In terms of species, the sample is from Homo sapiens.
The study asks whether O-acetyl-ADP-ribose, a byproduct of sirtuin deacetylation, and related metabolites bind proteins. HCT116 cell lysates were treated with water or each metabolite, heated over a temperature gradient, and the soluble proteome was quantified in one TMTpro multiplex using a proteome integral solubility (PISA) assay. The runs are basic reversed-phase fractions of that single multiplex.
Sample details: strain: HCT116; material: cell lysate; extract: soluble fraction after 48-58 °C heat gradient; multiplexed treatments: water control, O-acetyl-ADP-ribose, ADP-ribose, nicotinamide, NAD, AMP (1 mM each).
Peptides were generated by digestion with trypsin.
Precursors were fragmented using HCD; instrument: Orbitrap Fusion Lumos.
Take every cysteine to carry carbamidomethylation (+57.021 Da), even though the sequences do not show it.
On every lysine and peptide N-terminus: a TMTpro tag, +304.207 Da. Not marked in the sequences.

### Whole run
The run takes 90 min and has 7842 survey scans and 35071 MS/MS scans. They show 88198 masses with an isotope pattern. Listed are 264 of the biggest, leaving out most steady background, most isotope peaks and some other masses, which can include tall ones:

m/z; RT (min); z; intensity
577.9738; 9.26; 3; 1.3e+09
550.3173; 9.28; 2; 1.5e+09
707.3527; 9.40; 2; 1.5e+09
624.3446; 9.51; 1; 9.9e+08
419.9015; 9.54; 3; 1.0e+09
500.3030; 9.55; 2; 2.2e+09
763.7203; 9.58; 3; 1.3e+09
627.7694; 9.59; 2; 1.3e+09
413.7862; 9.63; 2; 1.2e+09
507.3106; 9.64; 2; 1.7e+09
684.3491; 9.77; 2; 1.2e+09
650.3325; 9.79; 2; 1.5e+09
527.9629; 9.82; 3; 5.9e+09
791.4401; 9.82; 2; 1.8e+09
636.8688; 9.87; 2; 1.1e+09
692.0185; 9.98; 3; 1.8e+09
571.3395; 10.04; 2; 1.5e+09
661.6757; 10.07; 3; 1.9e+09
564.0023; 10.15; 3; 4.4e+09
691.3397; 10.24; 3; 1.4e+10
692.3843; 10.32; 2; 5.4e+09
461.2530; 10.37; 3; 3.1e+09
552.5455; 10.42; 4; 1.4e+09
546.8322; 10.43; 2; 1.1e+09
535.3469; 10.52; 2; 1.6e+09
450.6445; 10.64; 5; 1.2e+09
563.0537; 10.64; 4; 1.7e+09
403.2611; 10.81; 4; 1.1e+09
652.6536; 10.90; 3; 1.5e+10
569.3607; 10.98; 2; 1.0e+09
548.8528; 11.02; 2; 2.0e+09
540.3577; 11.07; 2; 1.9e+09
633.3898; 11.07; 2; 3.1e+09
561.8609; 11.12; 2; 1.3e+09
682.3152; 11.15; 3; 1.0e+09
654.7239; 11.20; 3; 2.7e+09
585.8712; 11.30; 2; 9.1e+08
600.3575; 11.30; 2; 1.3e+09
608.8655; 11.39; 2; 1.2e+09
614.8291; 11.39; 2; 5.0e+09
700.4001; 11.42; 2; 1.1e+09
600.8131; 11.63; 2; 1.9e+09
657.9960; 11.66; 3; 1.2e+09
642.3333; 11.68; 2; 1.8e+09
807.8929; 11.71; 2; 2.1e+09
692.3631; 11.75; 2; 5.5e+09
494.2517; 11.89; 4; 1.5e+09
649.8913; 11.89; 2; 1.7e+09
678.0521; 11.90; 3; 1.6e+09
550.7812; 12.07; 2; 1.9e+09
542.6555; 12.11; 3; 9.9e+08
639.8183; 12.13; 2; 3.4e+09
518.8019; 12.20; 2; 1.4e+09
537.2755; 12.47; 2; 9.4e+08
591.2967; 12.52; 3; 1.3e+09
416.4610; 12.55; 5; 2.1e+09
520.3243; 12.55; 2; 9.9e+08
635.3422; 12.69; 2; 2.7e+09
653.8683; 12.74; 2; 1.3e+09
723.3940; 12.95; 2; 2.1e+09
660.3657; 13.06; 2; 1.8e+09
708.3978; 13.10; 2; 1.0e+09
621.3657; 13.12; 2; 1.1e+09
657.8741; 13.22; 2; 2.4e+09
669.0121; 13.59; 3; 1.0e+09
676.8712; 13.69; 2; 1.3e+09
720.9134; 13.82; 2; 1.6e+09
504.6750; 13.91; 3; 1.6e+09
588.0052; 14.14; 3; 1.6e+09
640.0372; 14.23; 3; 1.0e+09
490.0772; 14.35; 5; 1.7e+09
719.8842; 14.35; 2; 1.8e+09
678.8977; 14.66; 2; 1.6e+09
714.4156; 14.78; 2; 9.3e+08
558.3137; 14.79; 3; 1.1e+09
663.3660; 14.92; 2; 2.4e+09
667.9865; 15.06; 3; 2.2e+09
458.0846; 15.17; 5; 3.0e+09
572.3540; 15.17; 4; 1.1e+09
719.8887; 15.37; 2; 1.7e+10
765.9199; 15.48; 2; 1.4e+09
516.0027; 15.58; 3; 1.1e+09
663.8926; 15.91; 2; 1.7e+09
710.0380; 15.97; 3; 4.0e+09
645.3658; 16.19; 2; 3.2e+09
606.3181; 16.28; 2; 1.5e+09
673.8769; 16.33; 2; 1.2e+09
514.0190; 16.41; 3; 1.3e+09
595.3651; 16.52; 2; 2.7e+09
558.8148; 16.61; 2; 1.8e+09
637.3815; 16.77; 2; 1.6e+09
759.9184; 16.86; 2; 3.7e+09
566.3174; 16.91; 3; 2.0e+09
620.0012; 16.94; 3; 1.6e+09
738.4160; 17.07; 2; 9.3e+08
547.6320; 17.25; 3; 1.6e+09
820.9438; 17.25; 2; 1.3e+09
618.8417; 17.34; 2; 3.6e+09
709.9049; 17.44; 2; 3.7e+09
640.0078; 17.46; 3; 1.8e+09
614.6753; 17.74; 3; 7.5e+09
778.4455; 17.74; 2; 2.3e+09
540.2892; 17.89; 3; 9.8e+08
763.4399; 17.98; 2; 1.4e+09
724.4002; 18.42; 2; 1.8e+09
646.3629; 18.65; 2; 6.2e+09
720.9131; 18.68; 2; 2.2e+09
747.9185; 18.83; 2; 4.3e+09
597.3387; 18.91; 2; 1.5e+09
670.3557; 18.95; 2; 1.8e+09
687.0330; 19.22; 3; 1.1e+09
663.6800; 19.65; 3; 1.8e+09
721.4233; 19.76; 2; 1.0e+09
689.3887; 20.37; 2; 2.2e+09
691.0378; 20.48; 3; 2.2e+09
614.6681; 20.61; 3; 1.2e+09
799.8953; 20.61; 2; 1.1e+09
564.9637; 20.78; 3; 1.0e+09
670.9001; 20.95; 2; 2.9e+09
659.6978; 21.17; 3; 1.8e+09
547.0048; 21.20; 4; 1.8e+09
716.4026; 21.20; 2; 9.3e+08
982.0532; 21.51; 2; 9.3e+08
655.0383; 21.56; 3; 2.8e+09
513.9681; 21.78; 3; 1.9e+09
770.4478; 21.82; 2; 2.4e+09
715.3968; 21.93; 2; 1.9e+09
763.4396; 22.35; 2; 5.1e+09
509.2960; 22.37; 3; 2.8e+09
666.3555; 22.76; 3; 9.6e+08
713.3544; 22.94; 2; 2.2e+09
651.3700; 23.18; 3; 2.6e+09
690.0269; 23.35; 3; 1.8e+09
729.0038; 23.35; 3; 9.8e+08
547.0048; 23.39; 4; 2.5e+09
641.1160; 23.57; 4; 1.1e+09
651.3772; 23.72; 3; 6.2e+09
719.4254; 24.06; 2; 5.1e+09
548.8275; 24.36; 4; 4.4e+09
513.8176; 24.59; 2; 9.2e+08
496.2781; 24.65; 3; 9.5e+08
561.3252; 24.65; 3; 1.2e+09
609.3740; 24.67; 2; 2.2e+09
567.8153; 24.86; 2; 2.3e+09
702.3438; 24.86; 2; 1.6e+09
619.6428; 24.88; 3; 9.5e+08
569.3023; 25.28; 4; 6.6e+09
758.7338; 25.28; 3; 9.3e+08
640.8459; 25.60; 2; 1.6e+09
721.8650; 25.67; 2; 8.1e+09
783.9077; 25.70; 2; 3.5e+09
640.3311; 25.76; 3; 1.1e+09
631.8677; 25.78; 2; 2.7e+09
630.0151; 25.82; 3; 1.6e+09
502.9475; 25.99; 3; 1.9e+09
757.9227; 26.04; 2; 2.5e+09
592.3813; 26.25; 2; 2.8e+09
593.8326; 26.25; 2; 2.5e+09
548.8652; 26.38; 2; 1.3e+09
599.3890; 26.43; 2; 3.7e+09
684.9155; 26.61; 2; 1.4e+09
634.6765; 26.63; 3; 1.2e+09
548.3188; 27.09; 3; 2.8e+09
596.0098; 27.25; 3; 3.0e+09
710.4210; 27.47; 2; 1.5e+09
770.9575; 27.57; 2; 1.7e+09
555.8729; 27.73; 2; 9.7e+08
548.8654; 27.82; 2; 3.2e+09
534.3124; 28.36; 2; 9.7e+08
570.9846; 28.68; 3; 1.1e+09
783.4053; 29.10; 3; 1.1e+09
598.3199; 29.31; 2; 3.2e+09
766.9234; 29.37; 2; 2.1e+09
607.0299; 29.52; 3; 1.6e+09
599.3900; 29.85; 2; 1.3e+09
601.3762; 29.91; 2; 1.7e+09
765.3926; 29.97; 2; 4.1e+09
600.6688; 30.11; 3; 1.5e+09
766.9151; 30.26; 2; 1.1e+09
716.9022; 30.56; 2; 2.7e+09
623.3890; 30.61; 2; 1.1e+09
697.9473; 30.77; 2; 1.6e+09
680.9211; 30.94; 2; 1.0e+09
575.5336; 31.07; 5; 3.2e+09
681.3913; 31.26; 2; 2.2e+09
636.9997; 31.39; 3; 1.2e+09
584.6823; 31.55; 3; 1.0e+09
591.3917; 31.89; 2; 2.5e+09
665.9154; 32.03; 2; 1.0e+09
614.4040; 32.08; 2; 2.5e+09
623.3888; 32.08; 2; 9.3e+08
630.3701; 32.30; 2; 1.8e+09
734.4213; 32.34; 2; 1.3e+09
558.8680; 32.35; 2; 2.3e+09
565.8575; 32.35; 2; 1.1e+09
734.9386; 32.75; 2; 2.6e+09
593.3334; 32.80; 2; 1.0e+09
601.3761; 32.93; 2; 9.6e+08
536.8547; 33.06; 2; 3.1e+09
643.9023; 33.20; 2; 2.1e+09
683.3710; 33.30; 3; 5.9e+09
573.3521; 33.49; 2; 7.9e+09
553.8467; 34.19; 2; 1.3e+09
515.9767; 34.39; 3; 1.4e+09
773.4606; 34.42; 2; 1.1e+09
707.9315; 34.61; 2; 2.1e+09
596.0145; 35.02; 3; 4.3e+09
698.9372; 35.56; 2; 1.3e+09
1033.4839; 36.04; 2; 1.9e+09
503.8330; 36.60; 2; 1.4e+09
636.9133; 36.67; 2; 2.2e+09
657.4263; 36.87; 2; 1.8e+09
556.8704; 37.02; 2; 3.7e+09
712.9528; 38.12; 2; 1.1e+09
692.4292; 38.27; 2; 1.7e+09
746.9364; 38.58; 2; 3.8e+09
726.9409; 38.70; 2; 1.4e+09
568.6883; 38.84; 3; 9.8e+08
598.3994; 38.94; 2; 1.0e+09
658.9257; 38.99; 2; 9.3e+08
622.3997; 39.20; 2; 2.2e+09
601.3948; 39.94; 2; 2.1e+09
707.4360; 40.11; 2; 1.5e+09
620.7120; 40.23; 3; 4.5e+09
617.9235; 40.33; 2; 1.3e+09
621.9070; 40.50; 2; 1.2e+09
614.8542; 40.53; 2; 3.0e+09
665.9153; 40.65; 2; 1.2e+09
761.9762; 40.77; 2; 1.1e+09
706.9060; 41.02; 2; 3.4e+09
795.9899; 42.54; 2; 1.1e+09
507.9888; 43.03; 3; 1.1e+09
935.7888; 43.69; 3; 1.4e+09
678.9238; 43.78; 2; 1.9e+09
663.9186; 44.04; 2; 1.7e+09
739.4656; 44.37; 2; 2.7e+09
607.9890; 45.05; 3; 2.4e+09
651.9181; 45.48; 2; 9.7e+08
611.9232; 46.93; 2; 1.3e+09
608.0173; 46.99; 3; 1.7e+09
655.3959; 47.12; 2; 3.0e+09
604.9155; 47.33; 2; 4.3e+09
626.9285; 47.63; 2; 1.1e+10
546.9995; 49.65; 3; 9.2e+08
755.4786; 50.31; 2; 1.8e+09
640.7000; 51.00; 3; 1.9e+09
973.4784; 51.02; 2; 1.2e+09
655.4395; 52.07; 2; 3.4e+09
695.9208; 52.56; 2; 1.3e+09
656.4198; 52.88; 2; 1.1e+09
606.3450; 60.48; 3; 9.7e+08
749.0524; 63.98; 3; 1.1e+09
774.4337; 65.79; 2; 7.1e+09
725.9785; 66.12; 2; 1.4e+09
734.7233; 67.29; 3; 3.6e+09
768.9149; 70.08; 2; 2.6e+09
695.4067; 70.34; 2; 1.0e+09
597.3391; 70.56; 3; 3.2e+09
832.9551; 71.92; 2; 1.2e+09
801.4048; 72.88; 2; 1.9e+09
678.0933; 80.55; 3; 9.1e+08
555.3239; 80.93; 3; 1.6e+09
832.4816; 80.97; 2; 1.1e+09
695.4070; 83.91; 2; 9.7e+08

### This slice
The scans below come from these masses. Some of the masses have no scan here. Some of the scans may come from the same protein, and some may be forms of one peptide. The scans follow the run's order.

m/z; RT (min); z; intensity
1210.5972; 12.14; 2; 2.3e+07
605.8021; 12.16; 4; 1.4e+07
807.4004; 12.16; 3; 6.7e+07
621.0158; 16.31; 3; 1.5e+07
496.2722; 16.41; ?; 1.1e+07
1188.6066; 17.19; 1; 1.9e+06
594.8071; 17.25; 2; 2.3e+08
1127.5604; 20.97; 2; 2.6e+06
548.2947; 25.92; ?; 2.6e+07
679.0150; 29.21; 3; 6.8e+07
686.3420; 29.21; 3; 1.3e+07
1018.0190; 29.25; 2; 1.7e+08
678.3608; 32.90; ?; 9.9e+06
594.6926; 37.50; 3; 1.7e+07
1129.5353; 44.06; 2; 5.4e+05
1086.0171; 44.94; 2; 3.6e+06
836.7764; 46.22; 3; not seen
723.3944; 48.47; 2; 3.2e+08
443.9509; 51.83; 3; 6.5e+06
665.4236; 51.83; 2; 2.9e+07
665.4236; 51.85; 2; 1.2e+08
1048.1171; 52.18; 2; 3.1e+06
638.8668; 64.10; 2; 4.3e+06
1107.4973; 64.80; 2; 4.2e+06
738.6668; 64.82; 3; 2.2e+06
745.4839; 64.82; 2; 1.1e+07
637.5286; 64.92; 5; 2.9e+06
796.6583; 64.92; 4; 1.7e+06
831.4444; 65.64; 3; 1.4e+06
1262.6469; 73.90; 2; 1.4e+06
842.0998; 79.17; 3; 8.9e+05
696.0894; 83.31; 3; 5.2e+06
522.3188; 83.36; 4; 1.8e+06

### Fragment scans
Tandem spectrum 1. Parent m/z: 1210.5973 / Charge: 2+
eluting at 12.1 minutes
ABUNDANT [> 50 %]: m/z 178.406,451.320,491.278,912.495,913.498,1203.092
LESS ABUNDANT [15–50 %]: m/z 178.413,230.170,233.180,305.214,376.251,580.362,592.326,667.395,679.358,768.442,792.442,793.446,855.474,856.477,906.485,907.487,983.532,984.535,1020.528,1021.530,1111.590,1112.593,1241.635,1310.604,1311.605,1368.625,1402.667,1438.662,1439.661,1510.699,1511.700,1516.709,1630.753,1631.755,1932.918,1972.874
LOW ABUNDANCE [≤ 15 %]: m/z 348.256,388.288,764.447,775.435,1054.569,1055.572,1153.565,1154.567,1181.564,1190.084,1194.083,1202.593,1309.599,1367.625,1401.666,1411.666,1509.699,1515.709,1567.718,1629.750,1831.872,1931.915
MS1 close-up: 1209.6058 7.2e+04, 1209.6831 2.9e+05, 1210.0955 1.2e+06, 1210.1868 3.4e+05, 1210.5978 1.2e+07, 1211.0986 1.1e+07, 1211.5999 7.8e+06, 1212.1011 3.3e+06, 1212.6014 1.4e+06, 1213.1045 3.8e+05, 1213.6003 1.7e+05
Suggested sequence: ADTSLNNCEGAAGSTSEK [almost certain]
From: AN1-type zinc finger protein 5 (ZFAND5, O76080)
Ions assigned:
- b2, 491.278
- y1, 451.320
- y6 13C, 913.498
- y6, 912.495
- b1, 376.251
- y7 13C, 984.535
- y3, 667.395
- b4, 679.358
- y7, 983.532
- intact tag, 305.214
- y9, 1111.590
- b3, 592.326
- b6 13C, 907.487
- b6, 906.485
- b5 13C, 793.446
- b5, 792.442
- y4, 768.442
- y2, 580.362
- y5 13C, 856.477
- y5, 855.474
- b7, 1020.528
- y8 13C, 1055.572
- y8, 1054.569
- a1, 348.256
- a5, 764.447
- b9, 1309.599

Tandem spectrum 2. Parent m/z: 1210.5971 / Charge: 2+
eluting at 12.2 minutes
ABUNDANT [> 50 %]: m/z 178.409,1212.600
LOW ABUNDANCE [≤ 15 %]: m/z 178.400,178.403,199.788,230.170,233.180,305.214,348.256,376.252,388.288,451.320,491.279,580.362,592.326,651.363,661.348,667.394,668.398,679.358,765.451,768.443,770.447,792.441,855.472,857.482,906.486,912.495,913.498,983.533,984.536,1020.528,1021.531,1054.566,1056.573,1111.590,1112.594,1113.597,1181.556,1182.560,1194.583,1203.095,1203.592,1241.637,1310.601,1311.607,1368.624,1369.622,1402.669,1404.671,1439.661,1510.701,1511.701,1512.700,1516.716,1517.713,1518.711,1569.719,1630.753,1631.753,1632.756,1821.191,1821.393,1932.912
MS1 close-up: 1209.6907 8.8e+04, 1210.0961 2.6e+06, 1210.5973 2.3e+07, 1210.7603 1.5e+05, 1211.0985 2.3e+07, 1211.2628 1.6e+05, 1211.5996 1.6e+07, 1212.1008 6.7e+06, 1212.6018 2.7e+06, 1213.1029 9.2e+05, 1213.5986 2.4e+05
The same precursor as scan 1 and at about the same time. The peaks in common include scan 1's y2, y3, y4, y5, y6, y7, y8 and y9.
Suggested sequence: ADTSLNNCEGAAGSTSEK [almost certain]
From: AN1-type zinc finger protein 5 (ZFAND5, O76080)
Ions assigned:
- y1, 451.320
- b2, 491.279
- b1, 376.252
- y6, 912.495
- b4, 679.358
- y3, 667.394
- b6, 906.486
- y7, 983.533
- y2, 580.362
- b3, 592.326
- intact tag, 305.214
- b5, 792.441
- y9, 1111.590
- y5, 855.472
- y4, 768.443
- b7, 1020.528
- a1, 348.256
- b4-H2O, 661.348
- a4, 651.363
- y8, 1054.566

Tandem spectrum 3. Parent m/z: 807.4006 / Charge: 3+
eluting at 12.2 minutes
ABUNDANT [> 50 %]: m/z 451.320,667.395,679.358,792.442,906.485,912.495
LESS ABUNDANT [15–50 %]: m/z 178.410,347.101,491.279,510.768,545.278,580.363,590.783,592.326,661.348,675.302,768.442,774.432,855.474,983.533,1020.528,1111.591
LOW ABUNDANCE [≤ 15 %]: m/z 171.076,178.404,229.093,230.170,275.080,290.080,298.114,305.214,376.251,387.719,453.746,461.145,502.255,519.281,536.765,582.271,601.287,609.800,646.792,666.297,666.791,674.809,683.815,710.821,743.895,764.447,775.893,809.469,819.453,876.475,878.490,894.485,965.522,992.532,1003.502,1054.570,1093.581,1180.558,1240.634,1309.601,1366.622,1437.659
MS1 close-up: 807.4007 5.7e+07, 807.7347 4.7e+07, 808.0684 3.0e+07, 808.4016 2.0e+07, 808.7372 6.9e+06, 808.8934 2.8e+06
Same neutral mass as scan 1, at another charge and at about the same time. Recurring here: scan 1's y2, y3, y4, y5, y6, y7, y8 and y9.
Suggested sequence: ADTSLNNCEGAAGSTSEK [almost certain]
From: AN1-type zinc finger protein 5 (ZFAND5, O76080)
Ions assigned:
- y6, 912.495
- b5, 792.442
- y3, 667.395
- b4, 679.358
- b6, 906.485
- y1, 451.320
- y7, 983.533
- b7, 1020.528
- y2, 580.363
- y4, 768.442
- y5, 855.474
- b4-H2O, 661.348
- b3, 592.326
- b2, 491.279
- y9, 1111.591
- b5-H2O, 774.432
- int CEG, 347.101
- b9, 1309.601
- b1, 376.251
- y6-H2O, 894.485
- b11, 1437.659
- b8, 1180.558
- a5, 764.447
- b10, 1366.622
- int NN, 229.093
- y8, 1054.570
- int CE, 290.080
- b7-NH3, 1003.502
- y7-H2O, 965.522
- y10, 1240.634
- intact tag, 305.214
- int NC, 275.080
- a7, 992.532
- a6, 878.490
- int NCEG, 461.145
- y9-H2O, 1093.581

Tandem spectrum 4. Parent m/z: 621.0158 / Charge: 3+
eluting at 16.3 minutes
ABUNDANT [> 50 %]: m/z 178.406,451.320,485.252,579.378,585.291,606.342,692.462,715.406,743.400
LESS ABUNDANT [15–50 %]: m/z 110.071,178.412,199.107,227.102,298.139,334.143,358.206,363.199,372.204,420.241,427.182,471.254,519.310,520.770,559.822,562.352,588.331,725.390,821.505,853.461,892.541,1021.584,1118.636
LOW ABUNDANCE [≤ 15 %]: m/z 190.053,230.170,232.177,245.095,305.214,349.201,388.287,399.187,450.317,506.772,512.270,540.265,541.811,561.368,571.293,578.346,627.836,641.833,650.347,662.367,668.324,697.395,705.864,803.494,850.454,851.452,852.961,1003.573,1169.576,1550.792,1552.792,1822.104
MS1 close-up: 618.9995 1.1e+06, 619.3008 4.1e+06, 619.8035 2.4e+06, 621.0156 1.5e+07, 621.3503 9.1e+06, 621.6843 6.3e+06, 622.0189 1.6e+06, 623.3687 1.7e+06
Suggested sequence: DVSHPEAELQK [almost certain]
From: Putative GTP-binding protein 6 (GTPBP6, O43824)
Ions assigned:
- b4, 743.400
- b3, 606.342
- b8^2+, 585.291
- y1, 451.320
- y2, 579.378
- y3, 692.462
- b6^2+, 485.252
- a4, 715.406
- y5, 892.541
- b4^2+, 372.204
- int PE, 227.102
- y7, 1118.636
- int PEA, 298.139
- b7^2+, 520.770
- b1, 420.241
- int PEAE, 427.182
- Imm-H, 110.071
- y7^2+, 559.822
- y4, 821.505
- y2-NH3, 562.352
- b2, 519.310
- b3-H2O, 588.331
- b4-H2O, 725.390
- b4-H2O^2+, 363.199
- int PE-CO, 199.107
- y6, 1021.584
- b9^2+, 641.833
- int PEAEL, 540.265
- intact tag, 305.214
- b8, 1169.576
- y2-H2O, 561.368
- a3, 578.346
- b10^2+, 705.864
- int PEAELQ, 668.324
- y4-H2O, 803.494
- y6-H2O, 1003.573

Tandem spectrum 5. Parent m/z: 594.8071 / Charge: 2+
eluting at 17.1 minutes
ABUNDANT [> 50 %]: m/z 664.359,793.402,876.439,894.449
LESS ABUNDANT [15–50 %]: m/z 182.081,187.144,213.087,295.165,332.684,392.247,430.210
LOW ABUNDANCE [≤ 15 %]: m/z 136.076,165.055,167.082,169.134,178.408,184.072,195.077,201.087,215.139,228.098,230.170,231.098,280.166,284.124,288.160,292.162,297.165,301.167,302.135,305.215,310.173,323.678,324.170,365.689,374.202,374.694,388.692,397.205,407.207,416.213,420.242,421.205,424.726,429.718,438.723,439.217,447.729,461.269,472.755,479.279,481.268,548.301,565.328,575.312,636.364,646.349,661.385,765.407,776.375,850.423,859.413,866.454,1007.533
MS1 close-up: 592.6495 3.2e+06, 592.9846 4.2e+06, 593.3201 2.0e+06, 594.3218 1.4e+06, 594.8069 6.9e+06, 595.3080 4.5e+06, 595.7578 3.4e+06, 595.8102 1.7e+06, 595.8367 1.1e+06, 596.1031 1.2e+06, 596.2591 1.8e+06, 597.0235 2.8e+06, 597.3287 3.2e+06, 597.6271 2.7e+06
Suggested sequence: SSNAETLY [almost certain]
From: Proteasome activator complex subunit 3 (PSME3, P61289)
Ions assigned:
- b4, 664.359
- b6-H2O, 876.439
- b5, 793.402
- b6, 894.449
- int TL-CO, 187.144
- b1, 392.247
- y2, 295.165
- int ET-H2O, 213.087
- y1, 182.081
- a4, 636.364
- b2, 479.279
- int AET-H2O, 284.124
- a5, 765.407
- a6, 866.454
- Imm-Y, 136.076
- int TL, 215.139
- b2-H2O, 461.269
- int AE, 201.087
- b3-H2O, 575.312
- intact tag, 305.215
- b4-H2O, 646.349
- a3, 565.328
- b5-NH3, 776.375
- int AET, 302.135
- int ET, 231.098
- b7, 1007.533

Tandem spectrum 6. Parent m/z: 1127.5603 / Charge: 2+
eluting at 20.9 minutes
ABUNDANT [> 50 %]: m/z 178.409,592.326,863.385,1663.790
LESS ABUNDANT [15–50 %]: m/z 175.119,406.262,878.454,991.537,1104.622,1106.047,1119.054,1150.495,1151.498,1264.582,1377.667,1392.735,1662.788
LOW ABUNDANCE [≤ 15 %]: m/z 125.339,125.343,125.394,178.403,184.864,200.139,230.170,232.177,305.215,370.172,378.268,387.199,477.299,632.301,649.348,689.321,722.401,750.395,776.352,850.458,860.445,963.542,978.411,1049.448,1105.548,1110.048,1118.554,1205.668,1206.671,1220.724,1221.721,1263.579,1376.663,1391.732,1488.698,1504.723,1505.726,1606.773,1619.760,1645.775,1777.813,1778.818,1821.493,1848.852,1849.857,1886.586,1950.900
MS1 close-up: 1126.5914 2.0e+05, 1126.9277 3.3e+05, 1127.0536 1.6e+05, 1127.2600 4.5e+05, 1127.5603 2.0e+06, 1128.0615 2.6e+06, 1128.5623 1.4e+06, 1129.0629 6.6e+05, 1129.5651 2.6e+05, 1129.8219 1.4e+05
Suggested sequence: TADGTQLLTADSSGGSTPDR [almost certain]
From: Sushi domain-containing protein 2 (SUSD2, Q9UGT4)
Ions assigned:
- y9, 863.385
- b3, 592.326
- prec-NH3^2+, 1119.054
- y1, 175.119
- y17, 1662.788
- b6, 878.454
- b7, 991.537
- b1, 406.262
- y12 13C, 1151.498
- y12, 1150.495
- b11 13C, 1392.735
- b8, 1104.622
- b11, 1391.732
- y3, 387.199
- y13, 1263.579
- y11, 1049.448
- b2, 477.299
- y18 13C, 1778.818
- y3-NH3, 370.172
- b5, 750.395
- y10, 978.411
- y14, 1376.663
- y7, 689.321
- y17-NH3, 1645.775
- b4, 649.348
- intact tag, 305.215
- b9 13C, 1206.671
- y18, 1777.813
- b9, 1205.668
- prec-H2O^2+, 1118.554
- y19, 1848.852
- a6, 850.458
- y8, 776.352
- a5, 722.401
- a1, 378.268
- a7, 963.542
- y15, 1504.723
- b6-H2O, 860.445
- y6, 632.301

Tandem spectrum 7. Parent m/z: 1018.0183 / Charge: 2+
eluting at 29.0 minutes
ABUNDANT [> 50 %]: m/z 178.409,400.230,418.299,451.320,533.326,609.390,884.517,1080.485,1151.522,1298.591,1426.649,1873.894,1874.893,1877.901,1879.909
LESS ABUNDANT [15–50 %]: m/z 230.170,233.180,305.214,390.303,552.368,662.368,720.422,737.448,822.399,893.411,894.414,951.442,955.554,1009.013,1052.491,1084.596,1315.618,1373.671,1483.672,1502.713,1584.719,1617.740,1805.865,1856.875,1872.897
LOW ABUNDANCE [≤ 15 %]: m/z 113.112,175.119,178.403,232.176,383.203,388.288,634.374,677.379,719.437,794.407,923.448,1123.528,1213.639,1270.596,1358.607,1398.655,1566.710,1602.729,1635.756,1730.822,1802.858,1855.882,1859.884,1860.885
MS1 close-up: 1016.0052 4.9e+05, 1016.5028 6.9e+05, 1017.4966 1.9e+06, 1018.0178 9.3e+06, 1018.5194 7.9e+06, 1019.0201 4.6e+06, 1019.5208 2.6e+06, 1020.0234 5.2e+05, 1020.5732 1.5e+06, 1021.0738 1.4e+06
Suggested sequence: LDECEEAFQGTK [almost certain]
From: Proteasome activator complex subunit 3 (PSME3, P61289)
Ions assigned:
- b7, 1151.522
- y3, 609.390
- b6, 1080.485
- b8, 1298.591
- b2, 533.326
- y1, 451.320
- y5, 884.517
- b9, 1426.649
- b1, 418.299
- y4, 737.448
- y6, 955.554
- b5, 951.442
- b3, 662.368
- prec-H2O^2+, 1009.013
- intact tag, 305.214
- y10, 1502.713
- y7, 1084.596
- y2, 552.368
- y11, 1617.740
- y4-NH3, 720.422
- y9, 1373.671
- b4, 822.399
- a1, 390.303
- b10, 1483.672
- b11, 1584.719
- a6, 1052.491
- y8, 1213.639
- a8, 1270.596
- a5, 923.448
- a7, 1123.528
- a4, 794.407
- a9, 1398.655
- y4-H2O, 719.437
- b11-H2O, 1566.710
- a3, 634.374

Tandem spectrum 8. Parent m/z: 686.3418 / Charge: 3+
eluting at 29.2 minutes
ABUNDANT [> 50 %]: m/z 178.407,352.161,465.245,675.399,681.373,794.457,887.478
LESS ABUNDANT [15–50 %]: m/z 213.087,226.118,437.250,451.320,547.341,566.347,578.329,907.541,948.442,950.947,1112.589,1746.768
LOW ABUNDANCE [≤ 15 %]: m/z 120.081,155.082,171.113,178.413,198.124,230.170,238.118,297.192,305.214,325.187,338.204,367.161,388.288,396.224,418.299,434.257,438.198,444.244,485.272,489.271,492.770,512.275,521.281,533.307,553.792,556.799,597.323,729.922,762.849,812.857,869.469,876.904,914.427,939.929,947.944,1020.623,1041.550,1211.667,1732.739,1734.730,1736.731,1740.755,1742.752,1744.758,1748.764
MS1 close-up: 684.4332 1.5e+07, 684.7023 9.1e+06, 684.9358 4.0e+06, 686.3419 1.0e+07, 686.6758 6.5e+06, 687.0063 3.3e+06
Suggested sequence: unassigned

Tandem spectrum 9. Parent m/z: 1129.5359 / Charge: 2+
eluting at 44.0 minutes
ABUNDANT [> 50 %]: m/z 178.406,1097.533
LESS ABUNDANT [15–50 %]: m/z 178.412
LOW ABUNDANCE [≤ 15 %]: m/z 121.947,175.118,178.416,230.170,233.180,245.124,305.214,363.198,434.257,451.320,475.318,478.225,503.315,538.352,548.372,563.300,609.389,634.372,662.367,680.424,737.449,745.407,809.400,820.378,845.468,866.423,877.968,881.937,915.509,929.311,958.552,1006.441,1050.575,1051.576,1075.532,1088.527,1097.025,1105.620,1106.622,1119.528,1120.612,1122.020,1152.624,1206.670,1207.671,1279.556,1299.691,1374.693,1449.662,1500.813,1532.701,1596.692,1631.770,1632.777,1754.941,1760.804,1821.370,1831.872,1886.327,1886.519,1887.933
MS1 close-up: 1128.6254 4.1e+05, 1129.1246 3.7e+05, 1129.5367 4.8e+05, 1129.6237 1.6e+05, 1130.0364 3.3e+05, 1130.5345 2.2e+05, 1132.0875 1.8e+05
Suggested sequence: EEVM(ox)GLCIGELNDDTSR [almost certain]
From: a variant or close relative of Lys-63-specific deubiquitinase BRCC36 (BRCC3, P46736)
Ions assigned:
- prec-CH4SO^2+, 1097.533
- y3, 363.198
- y4, 478.225
- b2, 563.300
- y14-CH4SO, 1532.701
- b1, 434.257
- y11, 1279.556
- a3, 634.372
- y7, 820.378
- y9, 1006.441
- b3, 662.367
- y13, 1449.662
- b6-CH4SO, 915.509
- y10, 1119.528
- intact tag, 305.214
- y15-CH4SO 13C, 1632.777
- b4, 809.400
- y16-CH4SO, 1760.804
- y1, 175.118
- b14-CH4SO, 1831.872
- y15-CH4SO, 1631.770
- b5, 866.423
- b4-CH4SO, 745.407
- b10-CH4SO, 1374.693
- y14, 1596.692
- y2-NH3, 245.124

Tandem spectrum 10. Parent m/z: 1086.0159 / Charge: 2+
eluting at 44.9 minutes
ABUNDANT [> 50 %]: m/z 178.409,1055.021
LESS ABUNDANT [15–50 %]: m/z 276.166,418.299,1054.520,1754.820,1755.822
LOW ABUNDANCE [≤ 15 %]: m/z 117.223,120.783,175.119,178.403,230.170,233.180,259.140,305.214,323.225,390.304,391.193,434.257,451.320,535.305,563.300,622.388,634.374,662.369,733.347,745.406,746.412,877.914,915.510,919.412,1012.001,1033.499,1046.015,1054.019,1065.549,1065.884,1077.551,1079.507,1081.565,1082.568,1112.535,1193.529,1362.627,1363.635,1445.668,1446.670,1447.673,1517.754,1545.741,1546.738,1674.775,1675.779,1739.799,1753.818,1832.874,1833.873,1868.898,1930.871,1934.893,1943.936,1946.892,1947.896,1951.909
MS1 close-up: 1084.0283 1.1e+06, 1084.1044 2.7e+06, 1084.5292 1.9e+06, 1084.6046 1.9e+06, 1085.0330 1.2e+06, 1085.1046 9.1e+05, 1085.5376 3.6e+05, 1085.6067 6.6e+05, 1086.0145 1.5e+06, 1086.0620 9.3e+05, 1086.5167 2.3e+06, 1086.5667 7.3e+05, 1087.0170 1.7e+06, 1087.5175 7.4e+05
Suggested sequence: EEVM(ox)GLCIGELNDDTR [almost certain]
From: Lys-63-specific deubiquitinase BRCC36 (BRCC3, P46736)
Ions assigned:
- y2, 276.166
- b2, 563.300
- a3, 634.374
- intact tag, 305.214
- b1, 434.257
- b3, 662.369
- y3, 391.193
- prec-CH4SO^2+, 1054.019
- y1, 175.119
- y6, 733.347
- y8, 919.412
- a2, 535.305
- y13-CH4SO, 1445.668
- b6-CH4SO, 915.510
- b4-CH4SO, 745.406
- y2-NH3, 259.140
- y12, 1362.627

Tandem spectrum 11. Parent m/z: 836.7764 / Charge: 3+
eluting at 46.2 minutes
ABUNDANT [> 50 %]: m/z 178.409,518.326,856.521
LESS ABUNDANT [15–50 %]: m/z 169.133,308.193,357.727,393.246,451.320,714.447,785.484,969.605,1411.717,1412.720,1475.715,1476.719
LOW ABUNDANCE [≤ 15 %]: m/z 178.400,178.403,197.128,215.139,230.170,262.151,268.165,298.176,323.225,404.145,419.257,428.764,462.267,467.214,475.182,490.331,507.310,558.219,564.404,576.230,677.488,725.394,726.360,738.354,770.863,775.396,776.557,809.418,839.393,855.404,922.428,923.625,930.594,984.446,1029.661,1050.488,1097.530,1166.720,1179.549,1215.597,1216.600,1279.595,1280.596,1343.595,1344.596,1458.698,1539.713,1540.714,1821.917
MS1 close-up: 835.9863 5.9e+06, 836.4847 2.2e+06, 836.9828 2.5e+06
Suggested sequence: NVPVAALPVTQQM(ox)TEM(ox)SISR [almost certain]
From: AN1-type zinc finger protein 5 (ZFAND5, O76080)
Ions assigned:
- b2, 518.326
- b6, 856.521
- b7, 969.605
- y13-CH4SO 13C, 1476.719
- b4, 714.447
- b5, 785.484
- y13-CH4SO, 1475.715
- b1, 419.257
- y13 13C, 1540.714
- y2, 262.151
- y13, 1539.713
- y11-CH4SO 13C, 1280.596
- y11-CH4SO, 1279.595
- y9-CH4SO, 1050.488
- int PVA, 268.165
- y11 13C, 1344.596
- y8-CH4SO, 922.428
- y7, 839.393
- int PVT, 298.176
- y7-CH4SO, 775.396
- a2, 490.331
- y4, 462.267
- y11, 1343.595

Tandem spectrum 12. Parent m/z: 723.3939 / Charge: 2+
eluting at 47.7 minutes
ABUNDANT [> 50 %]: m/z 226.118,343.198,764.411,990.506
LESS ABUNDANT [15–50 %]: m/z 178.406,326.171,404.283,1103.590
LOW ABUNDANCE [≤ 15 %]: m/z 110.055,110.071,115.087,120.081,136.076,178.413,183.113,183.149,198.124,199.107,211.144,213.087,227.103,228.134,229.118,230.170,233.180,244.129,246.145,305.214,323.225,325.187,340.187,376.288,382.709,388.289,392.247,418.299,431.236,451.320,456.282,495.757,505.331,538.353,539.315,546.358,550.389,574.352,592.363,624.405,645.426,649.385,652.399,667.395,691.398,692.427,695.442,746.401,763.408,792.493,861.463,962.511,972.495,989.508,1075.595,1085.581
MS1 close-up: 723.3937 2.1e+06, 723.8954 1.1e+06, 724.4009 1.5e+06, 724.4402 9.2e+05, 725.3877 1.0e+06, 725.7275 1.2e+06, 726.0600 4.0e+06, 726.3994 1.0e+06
Suggested sequence: VTSGDPELPQV [almost certain]
From: Proepiregulin (EREG, O14944)
Ions assigned:
- b5, 764.411
- y3, 343.198
- b7, 990.506
- int PQ, 226.118
- b8, 1103.590
- b1, 404.283
- y3-NH3, 326.171
- y2-H2O, 228.134
- a8, 1075.595
- a7, 962.511
- int PQ-CO, 198.124
- y2, 246.145
- int PE, 227.103
- y2-NH3, 229.118
- b2, 505.331
- b3, 592.363
- b4, 649.385
- intact tag, 305.214
- a1, 376.288
- y4, 456.282
- b5-H2O, 746.401
- b7-H2O, 972.495
- int PE-CO, 199.107
- b6, 861.463
- int PEL, 340.187
- y3-H2O, 325.187
- b3-H2O, 574.352
- int DP, 213.087
- b8-H2O, 1085.581
- int LP, 211.144
- int LP-CO, 183.149

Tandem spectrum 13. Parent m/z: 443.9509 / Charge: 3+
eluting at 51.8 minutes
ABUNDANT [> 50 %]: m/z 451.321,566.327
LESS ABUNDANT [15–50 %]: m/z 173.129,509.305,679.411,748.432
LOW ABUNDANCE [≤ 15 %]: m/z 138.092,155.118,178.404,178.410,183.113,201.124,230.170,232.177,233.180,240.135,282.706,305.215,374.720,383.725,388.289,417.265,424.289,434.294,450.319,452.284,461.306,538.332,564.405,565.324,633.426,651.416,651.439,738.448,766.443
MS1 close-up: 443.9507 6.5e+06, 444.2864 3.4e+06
Suggested sequence: FGGLSIK [almost certain]
From: Spliceosome RNA helicase DDX39B (DDX39B, Q13838) (or a close relative)
Ions assigned:
- y1, 451.321
- b3, 566.327
- int LS-CO, 173.129
- b4, 679.411
- b5-H2O, 748.432
- b2, 509.305
- y2, 564.405
- b5, 766.443
- b1, 452.284
- a4, 651.416
- intact tag, 305.215
- a3, 538.332
- y3, 651.439
- a5, 738.448
- a1, 424.289
- int LS, 201.124
- int LS-H2O, 183.113
- y2^2+, 282.706
- y1-NH3, 434.294
- y3-H2O, 633.426

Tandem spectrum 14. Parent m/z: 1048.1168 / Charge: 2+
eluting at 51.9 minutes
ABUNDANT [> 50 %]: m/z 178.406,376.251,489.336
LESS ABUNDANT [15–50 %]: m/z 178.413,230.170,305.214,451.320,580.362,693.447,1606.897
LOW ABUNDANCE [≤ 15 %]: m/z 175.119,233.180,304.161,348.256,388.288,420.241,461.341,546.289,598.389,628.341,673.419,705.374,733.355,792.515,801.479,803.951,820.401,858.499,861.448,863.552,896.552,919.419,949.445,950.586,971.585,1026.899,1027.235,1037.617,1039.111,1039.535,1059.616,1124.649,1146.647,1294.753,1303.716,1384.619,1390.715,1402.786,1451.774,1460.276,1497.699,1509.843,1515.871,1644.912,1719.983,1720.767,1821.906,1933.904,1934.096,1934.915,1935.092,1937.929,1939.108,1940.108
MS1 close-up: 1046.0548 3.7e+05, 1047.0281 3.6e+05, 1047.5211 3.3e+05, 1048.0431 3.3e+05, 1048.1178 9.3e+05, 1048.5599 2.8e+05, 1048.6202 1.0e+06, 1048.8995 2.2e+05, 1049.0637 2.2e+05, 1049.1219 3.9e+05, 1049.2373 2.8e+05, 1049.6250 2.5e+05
Suggested sequence: ALPSQGLSSSAVLEK [almost certain]
From: Sphingosine-1-phosphate lyase 1 (SGPL1, O95470)
Ions assigned:
- b2, 489.336
- b1, 376.251
- y13, 1606.897
- y1, 451.320
- y3, 693.447
- y2, 580.362
- intact tag, 305.214
- y8, 1124.649
- y10, 1294.753
- b12, 1402.786
- a1, 348.256
- a2, 461.341
- b11, 1303.716
- y7, 1037.617
- y4, 792.515
- y14, 1719.983
- b5, 801.479
- b7, 971.585
- b14, 1644.912
- y6, 950.586
- y5, 863.552
- b6, 858.499
- b4, 673.419
- y12, 1509.843
- prec-H2O^2+, 1039.111
- b13, 1515.871
- y13^2+, 803.951

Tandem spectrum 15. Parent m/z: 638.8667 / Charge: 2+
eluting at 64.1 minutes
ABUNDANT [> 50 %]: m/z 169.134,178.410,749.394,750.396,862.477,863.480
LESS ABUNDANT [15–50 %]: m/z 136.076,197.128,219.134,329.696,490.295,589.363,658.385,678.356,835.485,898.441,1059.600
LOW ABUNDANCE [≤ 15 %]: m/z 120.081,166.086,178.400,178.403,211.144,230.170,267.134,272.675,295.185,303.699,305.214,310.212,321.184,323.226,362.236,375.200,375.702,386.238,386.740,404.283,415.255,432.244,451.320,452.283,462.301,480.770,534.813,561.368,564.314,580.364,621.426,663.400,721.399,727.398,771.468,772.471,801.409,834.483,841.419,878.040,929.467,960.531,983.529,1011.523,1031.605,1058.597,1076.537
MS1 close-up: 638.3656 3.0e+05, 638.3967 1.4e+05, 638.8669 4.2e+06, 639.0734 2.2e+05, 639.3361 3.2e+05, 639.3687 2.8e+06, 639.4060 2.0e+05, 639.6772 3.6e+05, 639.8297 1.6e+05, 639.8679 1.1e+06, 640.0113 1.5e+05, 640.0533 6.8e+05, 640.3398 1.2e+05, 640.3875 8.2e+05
Suggested sequence: GQVCLPVIS [almost certain]
From: Ubiquitin-conjugating enzyme E2 L3 (UBE2L3, P68036) (or a close relative)
Ions assigned:
- b4, 749.394
- b5, 862.477
- b3, 589.363
- b2, 490.295
- y2, 219.134
- int LPV, 310.212
- a5, 834.483
- y4, 415.255
- a4, 721.399
- intact tag, 305.214
- a3, 561.368
- b1, 362.236
- b7, 1058.597
- a2, 462.301

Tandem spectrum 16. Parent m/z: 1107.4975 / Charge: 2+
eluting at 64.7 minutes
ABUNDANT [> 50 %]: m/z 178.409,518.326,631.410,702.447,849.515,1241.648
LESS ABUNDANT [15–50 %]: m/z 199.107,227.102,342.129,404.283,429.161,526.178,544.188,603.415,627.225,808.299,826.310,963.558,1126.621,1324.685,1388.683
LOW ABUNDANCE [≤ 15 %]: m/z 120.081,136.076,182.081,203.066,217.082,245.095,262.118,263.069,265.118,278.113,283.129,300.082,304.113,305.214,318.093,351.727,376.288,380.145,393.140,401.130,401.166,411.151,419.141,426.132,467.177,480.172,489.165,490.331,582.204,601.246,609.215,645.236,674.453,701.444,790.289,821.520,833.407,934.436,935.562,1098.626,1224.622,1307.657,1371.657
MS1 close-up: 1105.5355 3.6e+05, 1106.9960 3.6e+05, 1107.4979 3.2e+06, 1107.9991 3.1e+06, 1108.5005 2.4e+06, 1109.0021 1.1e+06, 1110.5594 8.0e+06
Suggested sequence: VNIAFNYDM(ox)PEDSDTY [almost certain]
From: Spliceosome RNA helicase DDX39B (DDX39B, Q13838)
Ions assigned:
- b4, 702.447
- b8, 1241.648
- b3, 631.410
- b5, 849.515
- b2, 518.326
- b6, 963.558
- int PEDSD, 544.188
- b1, 404.283
- int PED, 342.129
- y7, 826.310
- b9, 1388.683
- int PE, 227.102
- a3, 603.415
- y7-H2O, 808.299
- b9-CH4SO, 1324.685
- b7, 1126.621
- int PEDS, 429.161
- int PE-CO, 199.107
- int PEDSDT, 645.236
- a7, 1098.626
- a5, 821.520
- y2, 283.129
- a1, 376.288
- b8-NH3, 1224.622
- int DSDT, 419.141
- int DT, 217.082
- y3-H2O, 380.145
- int DM(ox), 263.069
- a6, 935.562
- int NYD, 393.140
- a4, 674.453
- int YDM(ox), 426.132
- b9-NH3, 1371.657
- intact tag, 305.214
- Imm-Y, 136.076
- y1, 182.081
- int SDT, 304.113
- int DM(ox)PE, 489.165
- y5-H2O, 582.204
- int FN, 262.118
- int DS, 203.066
- Imm-F, 120.081
- int NY, 278.113
- y2-H2O, 265.118
- int DSD-H2O, 300.082
- y4-H2O, 467.177
- int DSD, 318.093
- a2, 490.331
- int M(ox)P, 245.095

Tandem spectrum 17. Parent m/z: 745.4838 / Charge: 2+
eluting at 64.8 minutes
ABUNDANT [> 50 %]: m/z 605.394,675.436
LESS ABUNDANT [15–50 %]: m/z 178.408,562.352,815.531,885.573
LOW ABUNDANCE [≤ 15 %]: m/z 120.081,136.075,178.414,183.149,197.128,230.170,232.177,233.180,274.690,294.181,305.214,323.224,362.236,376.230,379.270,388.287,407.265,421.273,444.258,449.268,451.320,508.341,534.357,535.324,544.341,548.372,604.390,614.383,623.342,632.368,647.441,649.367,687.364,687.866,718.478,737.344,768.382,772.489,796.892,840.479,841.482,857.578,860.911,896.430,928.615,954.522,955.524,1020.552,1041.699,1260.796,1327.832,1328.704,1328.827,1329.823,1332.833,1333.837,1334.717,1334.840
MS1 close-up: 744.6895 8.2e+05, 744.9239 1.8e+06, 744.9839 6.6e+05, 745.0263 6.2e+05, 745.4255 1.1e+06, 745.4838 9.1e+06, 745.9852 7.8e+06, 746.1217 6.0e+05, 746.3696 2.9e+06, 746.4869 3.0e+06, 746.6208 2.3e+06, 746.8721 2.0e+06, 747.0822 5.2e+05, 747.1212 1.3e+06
Suggested sequence: GSLLPIPGK [almost certain]
From: Protein YIPF1 (YIPF1, Q9Y548)
Ions assigned:
- y3, 605.394
- b4, 675.436
- y5, 815.531
- b3, 562.352
- b6, 885.573
- y1, 451.320
- b2, 449.268
- a6, 857.578
- a4, 647.441
- b5, 772.489
- a3, 534.357
- y6, 928.615
- intact tag, 305.214
- b1, 362.236
- y4, 718.478
- y2, 508.341
- b3-H2O, 544.341
- a2, 421.273
- y7, 1041.699

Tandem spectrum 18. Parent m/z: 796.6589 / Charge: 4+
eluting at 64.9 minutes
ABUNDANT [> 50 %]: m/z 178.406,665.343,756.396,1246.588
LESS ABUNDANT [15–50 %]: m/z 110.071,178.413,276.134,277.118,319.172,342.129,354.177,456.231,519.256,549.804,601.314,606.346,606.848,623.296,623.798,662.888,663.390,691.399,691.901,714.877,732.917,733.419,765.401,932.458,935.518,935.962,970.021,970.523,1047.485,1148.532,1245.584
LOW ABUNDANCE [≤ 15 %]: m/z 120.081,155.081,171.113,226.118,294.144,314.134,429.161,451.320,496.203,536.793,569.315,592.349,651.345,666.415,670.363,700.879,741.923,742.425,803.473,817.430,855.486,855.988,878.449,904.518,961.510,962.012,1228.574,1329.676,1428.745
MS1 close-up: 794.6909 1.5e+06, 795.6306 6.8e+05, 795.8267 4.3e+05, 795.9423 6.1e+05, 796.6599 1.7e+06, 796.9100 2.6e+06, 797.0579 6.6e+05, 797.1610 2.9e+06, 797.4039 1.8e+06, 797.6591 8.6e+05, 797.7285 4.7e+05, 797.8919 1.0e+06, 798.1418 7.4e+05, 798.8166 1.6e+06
Suggested sequence: FLTHTHGLLGTLNNDPTDDFTLHSGR [almost certain]
From: Sushi domain-containing protein 2 (SUSD2, Q9UGT4)
Ions assigned:
- y11 13C, 1246.588
- y11, 1245.584
- b11-H2O^2+ 13C, 733.419
- b11-H2O^2+, 732.917
- b15^2+ 13C, 970.523
- y11^2+ 13C, 623.798
- b7^2+, 549.804
- y9, 1047.485
- y4, 456.231
- b9^2+ 13C, 663.390
- y3, 319.172
- b9^2+, 662.888
- y11^2+, 623.296
- Imm-H, 110.071
- b10^2+ 13C, 691.901
- y10, 1148.532
- b10^2+, 691.399
- y8, 932.458
- b8^2+, 606.346
- b15^2+, 970.021
- b13^2+ 13C, 855.988
- y6, 670.363
- y5, 569.315
- y7, 817.430
- b15-NH3^2+ 13C, 962.012
- int DPTD, 429.161
- b5, 904.518
- b11^2+ 13C, 742.425
- b13^2+, 855.486
- Imm-F, 120.081
- b15-NH3^2+, 961.510
- b3, 666.415
- b4, 803.473
- b11^2+, 741.923
- int DPT, 314.134

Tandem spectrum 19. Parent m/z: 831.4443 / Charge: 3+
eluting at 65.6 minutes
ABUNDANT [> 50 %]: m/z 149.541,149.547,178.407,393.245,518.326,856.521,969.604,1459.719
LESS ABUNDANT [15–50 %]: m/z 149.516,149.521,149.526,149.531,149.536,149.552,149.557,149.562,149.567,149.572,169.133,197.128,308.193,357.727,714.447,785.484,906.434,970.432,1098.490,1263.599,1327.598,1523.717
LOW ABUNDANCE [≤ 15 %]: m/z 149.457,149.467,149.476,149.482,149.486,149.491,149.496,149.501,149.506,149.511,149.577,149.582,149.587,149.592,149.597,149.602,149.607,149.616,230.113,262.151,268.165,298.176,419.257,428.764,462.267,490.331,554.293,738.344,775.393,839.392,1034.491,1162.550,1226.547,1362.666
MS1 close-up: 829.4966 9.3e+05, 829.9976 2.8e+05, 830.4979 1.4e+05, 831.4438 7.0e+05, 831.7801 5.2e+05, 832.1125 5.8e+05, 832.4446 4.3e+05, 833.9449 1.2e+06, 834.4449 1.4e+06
Relative to scan 11, the neutral mass is about 16.00 Da lighter. Recurring here: scan 11's b2, b4, b5, b6, b7, y2, y4 and y7. Moved by the same mass: that scan's y11 to 1327.598, y13 to 1523.717.
Suggested sequence: NVPVAALPVTQQMTEM(ox)SISR [almost certain]
From: AN1-type zinc finger protein 5 (ZFAND5, O76080)
Ions assigned:
- b2, 518.326
- b6, 856.521
- y13-CH4SO, 1459.719
- b7, 969.604
- y13, 1523.717
- b5, 785.484
- b4, 714.447
- y11-CH4SO, 1263.599
- y8, 970.432
- y9, 1098.490
- y11, 1327.598
- y8-CH4SO, 906.434
- y7, 839.392
- y9-CH4SO, 1034.491
- b1, 419.257
- y10-CH4SO, 1162.550
- int PVT, 298.176
- y10, 1226.547
- y7-CH4SO, 775.393
- y4, 462.267
- int PVA, 268.165
- y2, 262.151
- a2, 490.331
- y6, 738.344
- int PVTQQ, 554.293
- y12-CH4SO, 1362.666

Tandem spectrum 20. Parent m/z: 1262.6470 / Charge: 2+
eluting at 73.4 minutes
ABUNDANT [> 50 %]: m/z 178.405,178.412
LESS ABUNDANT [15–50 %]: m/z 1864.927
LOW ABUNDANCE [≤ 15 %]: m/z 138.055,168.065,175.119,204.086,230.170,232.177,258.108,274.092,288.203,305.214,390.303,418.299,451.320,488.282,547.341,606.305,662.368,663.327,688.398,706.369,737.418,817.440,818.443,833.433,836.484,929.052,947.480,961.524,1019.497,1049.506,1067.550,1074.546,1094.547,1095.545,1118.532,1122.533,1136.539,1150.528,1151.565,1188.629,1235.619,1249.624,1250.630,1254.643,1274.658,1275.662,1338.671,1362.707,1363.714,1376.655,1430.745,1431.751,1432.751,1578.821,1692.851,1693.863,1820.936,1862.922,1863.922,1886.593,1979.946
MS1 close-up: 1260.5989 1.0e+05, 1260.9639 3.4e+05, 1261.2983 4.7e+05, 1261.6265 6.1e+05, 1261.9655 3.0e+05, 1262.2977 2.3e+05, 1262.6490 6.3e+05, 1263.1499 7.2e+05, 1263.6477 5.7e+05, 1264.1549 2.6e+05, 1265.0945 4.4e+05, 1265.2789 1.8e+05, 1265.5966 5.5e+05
Suggested sequence: IEDGNNFGVSIQEETVAELR [almost certain]
From: Proteasome activator complex subunit 3 (PSME3, P61289)
Ions assigned:
- b1, 418.299
- b3, 662.368
- y2, 288.203
- b11-H2O, 1432.751
- a1, 390.303
- y1, 175.119
- b9, 1250.630
- y11, 1274.658
- b12, 1578.821
- intact tag, 305.214
- b2, 547.341
- b6, 947.480
- y6, 688.398
- b8, 1151.565
- y9, 1074.546
- y13, 1430.745
- b5, 833.433
- y4, 488.282
- y17, 1862.922
- b7, 1094.547
- y7, 817.440

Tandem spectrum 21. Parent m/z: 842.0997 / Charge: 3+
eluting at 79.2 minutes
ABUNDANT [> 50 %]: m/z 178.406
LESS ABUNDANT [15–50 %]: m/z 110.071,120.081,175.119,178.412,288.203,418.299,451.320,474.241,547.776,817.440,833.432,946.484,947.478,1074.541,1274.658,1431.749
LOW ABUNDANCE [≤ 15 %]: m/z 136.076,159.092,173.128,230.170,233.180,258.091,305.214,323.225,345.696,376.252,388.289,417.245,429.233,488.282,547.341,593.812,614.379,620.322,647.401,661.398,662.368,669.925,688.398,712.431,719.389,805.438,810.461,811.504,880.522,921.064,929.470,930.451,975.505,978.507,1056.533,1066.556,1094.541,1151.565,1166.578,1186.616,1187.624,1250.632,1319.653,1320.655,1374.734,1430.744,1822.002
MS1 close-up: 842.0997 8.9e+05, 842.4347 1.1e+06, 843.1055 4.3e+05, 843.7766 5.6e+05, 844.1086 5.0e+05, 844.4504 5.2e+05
The same neutral mass as scan 20, at another charge, but 6 min later. The peaks in common include that scan's y1, y2, y4, y6, y7, y9, y11 and y13.
Suggested sequence: IEDGNNFGVSIQEETVAELR [almost certain]
From: Proteasome activator complex subunit 3 (PSME3, P61289)
Ions assigned:
- b6, 947.478
- y11, 1274.658
- Imm-F, 120.081
- b1, 418.299
- y9, 1074.541
- y8, 946.484
- b5, 833.432
- y7, 817.440
- y13 13C, 1431.749
- y1, 175.119
- y2, 288.203
- y4, 488.282
- b3, 662.368
- y13, 1430.744
- intact tag, 305.214
- b8, 1151.565
- b2, 547.341
- y10, 1187.624
- b4, 719.389
- y6, 688.398
- y9-H2O, 1056.533
- b10-H2O 13C, 1320.655
- b10-H2O, 1319.653
- b9, 1250.632
- b7, 1094.541
- b6-NH3, 930.451
- y3, 417.245
- b6-H2O, 929.470
- a5, 805.438

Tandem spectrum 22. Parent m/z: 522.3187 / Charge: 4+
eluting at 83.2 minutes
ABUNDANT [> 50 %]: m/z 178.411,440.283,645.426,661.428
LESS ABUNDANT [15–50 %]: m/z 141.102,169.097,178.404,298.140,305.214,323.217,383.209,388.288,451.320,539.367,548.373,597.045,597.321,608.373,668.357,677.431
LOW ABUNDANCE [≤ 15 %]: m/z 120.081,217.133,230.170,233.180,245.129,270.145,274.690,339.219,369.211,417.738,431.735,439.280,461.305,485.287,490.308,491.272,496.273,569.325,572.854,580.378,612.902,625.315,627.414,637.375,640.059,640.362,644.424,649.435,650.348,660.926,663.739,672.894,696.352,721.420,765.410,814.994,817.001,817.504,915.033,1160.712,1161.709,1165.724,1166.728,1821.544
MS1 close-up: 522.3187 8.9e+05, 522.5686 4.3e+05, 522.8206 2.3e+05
Suggested sequence: PAEYPFKPPK [almost certain]
From: Ubiquitin-conjugating enzyme E2 L3 (UBE2L3, P68036)
Ions assigned:
- y3, 645.426
- y6^2+, 661.428
- y2, 548.373
- int PFK, 677.431
- y1, 451.320
- y4^2+, 539.367
- y3^2+, 323.217
- intact tag, 305.214
- y5^2+, 612.902
- b4, 765.410
- y2^2+, 274.690
- b7^2+, 721.420
- Imm-F, 120.081
- y3-H2O, 627.414

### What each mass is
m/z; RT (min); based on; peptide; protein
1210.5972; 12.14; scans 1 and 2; ADTSLNNCEGAAGSTSEK; ZFAND5
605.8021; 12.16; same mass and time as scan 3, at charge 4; ADTSLNNCEGAAGSTSEK; ZFAND5
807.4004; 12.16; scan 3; ADTSLNNCEGAAGSTSEK; ZFAND5
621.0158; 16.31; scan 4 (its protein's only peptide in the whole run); DVSHPEAELQK; GTPBP6 (rests on one peptide)
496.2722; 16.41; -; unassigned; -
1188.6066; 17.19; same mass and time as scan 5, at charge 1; SSNAETLY; PSME3
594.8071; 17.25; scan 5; SSNAETLY; PSME3
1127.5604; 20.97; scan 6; TADGTQLLTADSSGGSTPDR; SUSD2
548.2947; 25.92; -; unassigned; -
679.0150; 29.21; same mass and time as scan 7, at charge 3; LDECEEAFQGTK; PSME3
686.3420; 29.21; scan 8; unassigned; -
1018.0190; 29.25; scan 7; LDECEEAFQGTK; PSME3
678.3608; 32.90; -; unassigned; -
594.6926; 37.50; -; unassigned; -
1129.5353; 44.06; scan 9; EEVM(ox)GLCIGELNDDTSR; a variant or close relative of BRCC3
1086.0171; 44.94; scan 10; EEVM(ox)GLCIGELNDDTR; BRCC3
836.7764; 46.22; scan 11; NVPVAALPVTQQM(ox)TEM(ox)SISR; ZFAND5
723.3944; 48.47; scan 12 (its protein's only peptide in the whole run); VTSGDPELPQV; EREG (rests on one peptide)
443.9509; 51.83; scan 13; FGGLSIK; DDX39B (or a close relative)
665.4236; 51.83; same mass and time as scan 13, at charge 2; FGGLSIK; DDX39B (or a close relative)
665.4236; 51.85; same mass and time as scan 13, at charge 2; FGGLSIK; DDX39B (or a close relative)
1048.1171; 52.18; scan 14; ALPSQGLSSSAVLEK; SGPL1
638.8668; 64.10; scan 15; GQVCLPVIS; UBE2L3 (or a close relative)
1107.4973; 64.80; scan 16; VNIAFNYDM(ox)PEDSDTY; DDX39B
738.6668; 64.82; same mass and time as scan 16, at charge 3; VNIAFNYDM(ox)PEDSDTY; DDX39B
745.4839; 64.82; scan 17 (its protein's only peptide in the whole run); GSLLPIPGK; YIPF1 (rests on one peptide)
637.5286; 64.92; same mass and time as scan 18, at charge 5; FLTHTHGLLGTLNNDPTDDFTLHSGR; SUSD2
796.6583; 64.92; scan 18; FLTHTHGLLGTLNNDPTDDFTLHSGR; SUSD2
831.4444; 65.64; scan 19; NVPVAALPVTQQMTEM(ox)SISR; ZFAND5
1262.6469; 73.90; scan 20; IEDGNNFGVSIQEETVAELR; PSME3
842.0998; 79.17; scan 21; IEDGNNFGVSIQEETVAELR; PSME3
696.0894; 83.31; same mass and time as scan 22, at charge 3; PAEYPFKPPK; UBE2L3
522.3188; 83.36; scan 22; PAEYPFKPPK; UBE2L3

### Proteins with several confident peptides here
- Scans 1, 2, 3, 11 and 19: 2 peptides of AN1-type zinc finger protein 5 (ZFAND5, O76080). These scans cover residues 69-86 and 89-108 of its 213 residues.
- Scans 5, 7, 20 and 21: 3 peptides of Proteasome activator complex subunit 3 (PSME3, P61289). These scans cover residues 89-100, 147-166 and 247-254 of its 254 residues.
- Scans 6 and 18: 2 peptides of Sushi domain-containing protein 2 (SUSD2, Q9UGT4). These scans cover residues 369-388 and 588-613 of its 822 residues.
- Scans 9 and 10: 2 peptides of Lys-63-specific deubiquitinase BRCC36 (BRCC3, P46736) or of its close relatives.
- Scans 13 and 16: 2 peptides of Spliceosome RNA helicase DDX39B (DDX39B, Q13838). These scans cover residues 149-155 and 356-371 of its 428 residues. 1 of the peptides could also come from a close relative.
- Scans 15 and 22: 2 peptides of Ubiquitin-conjugating enzyme E2 L3 (UBE2L3, P68036). These scans cover residues 58-67 and 83-91 of its 154 residues. 1 of the peptides could also come from a close relative.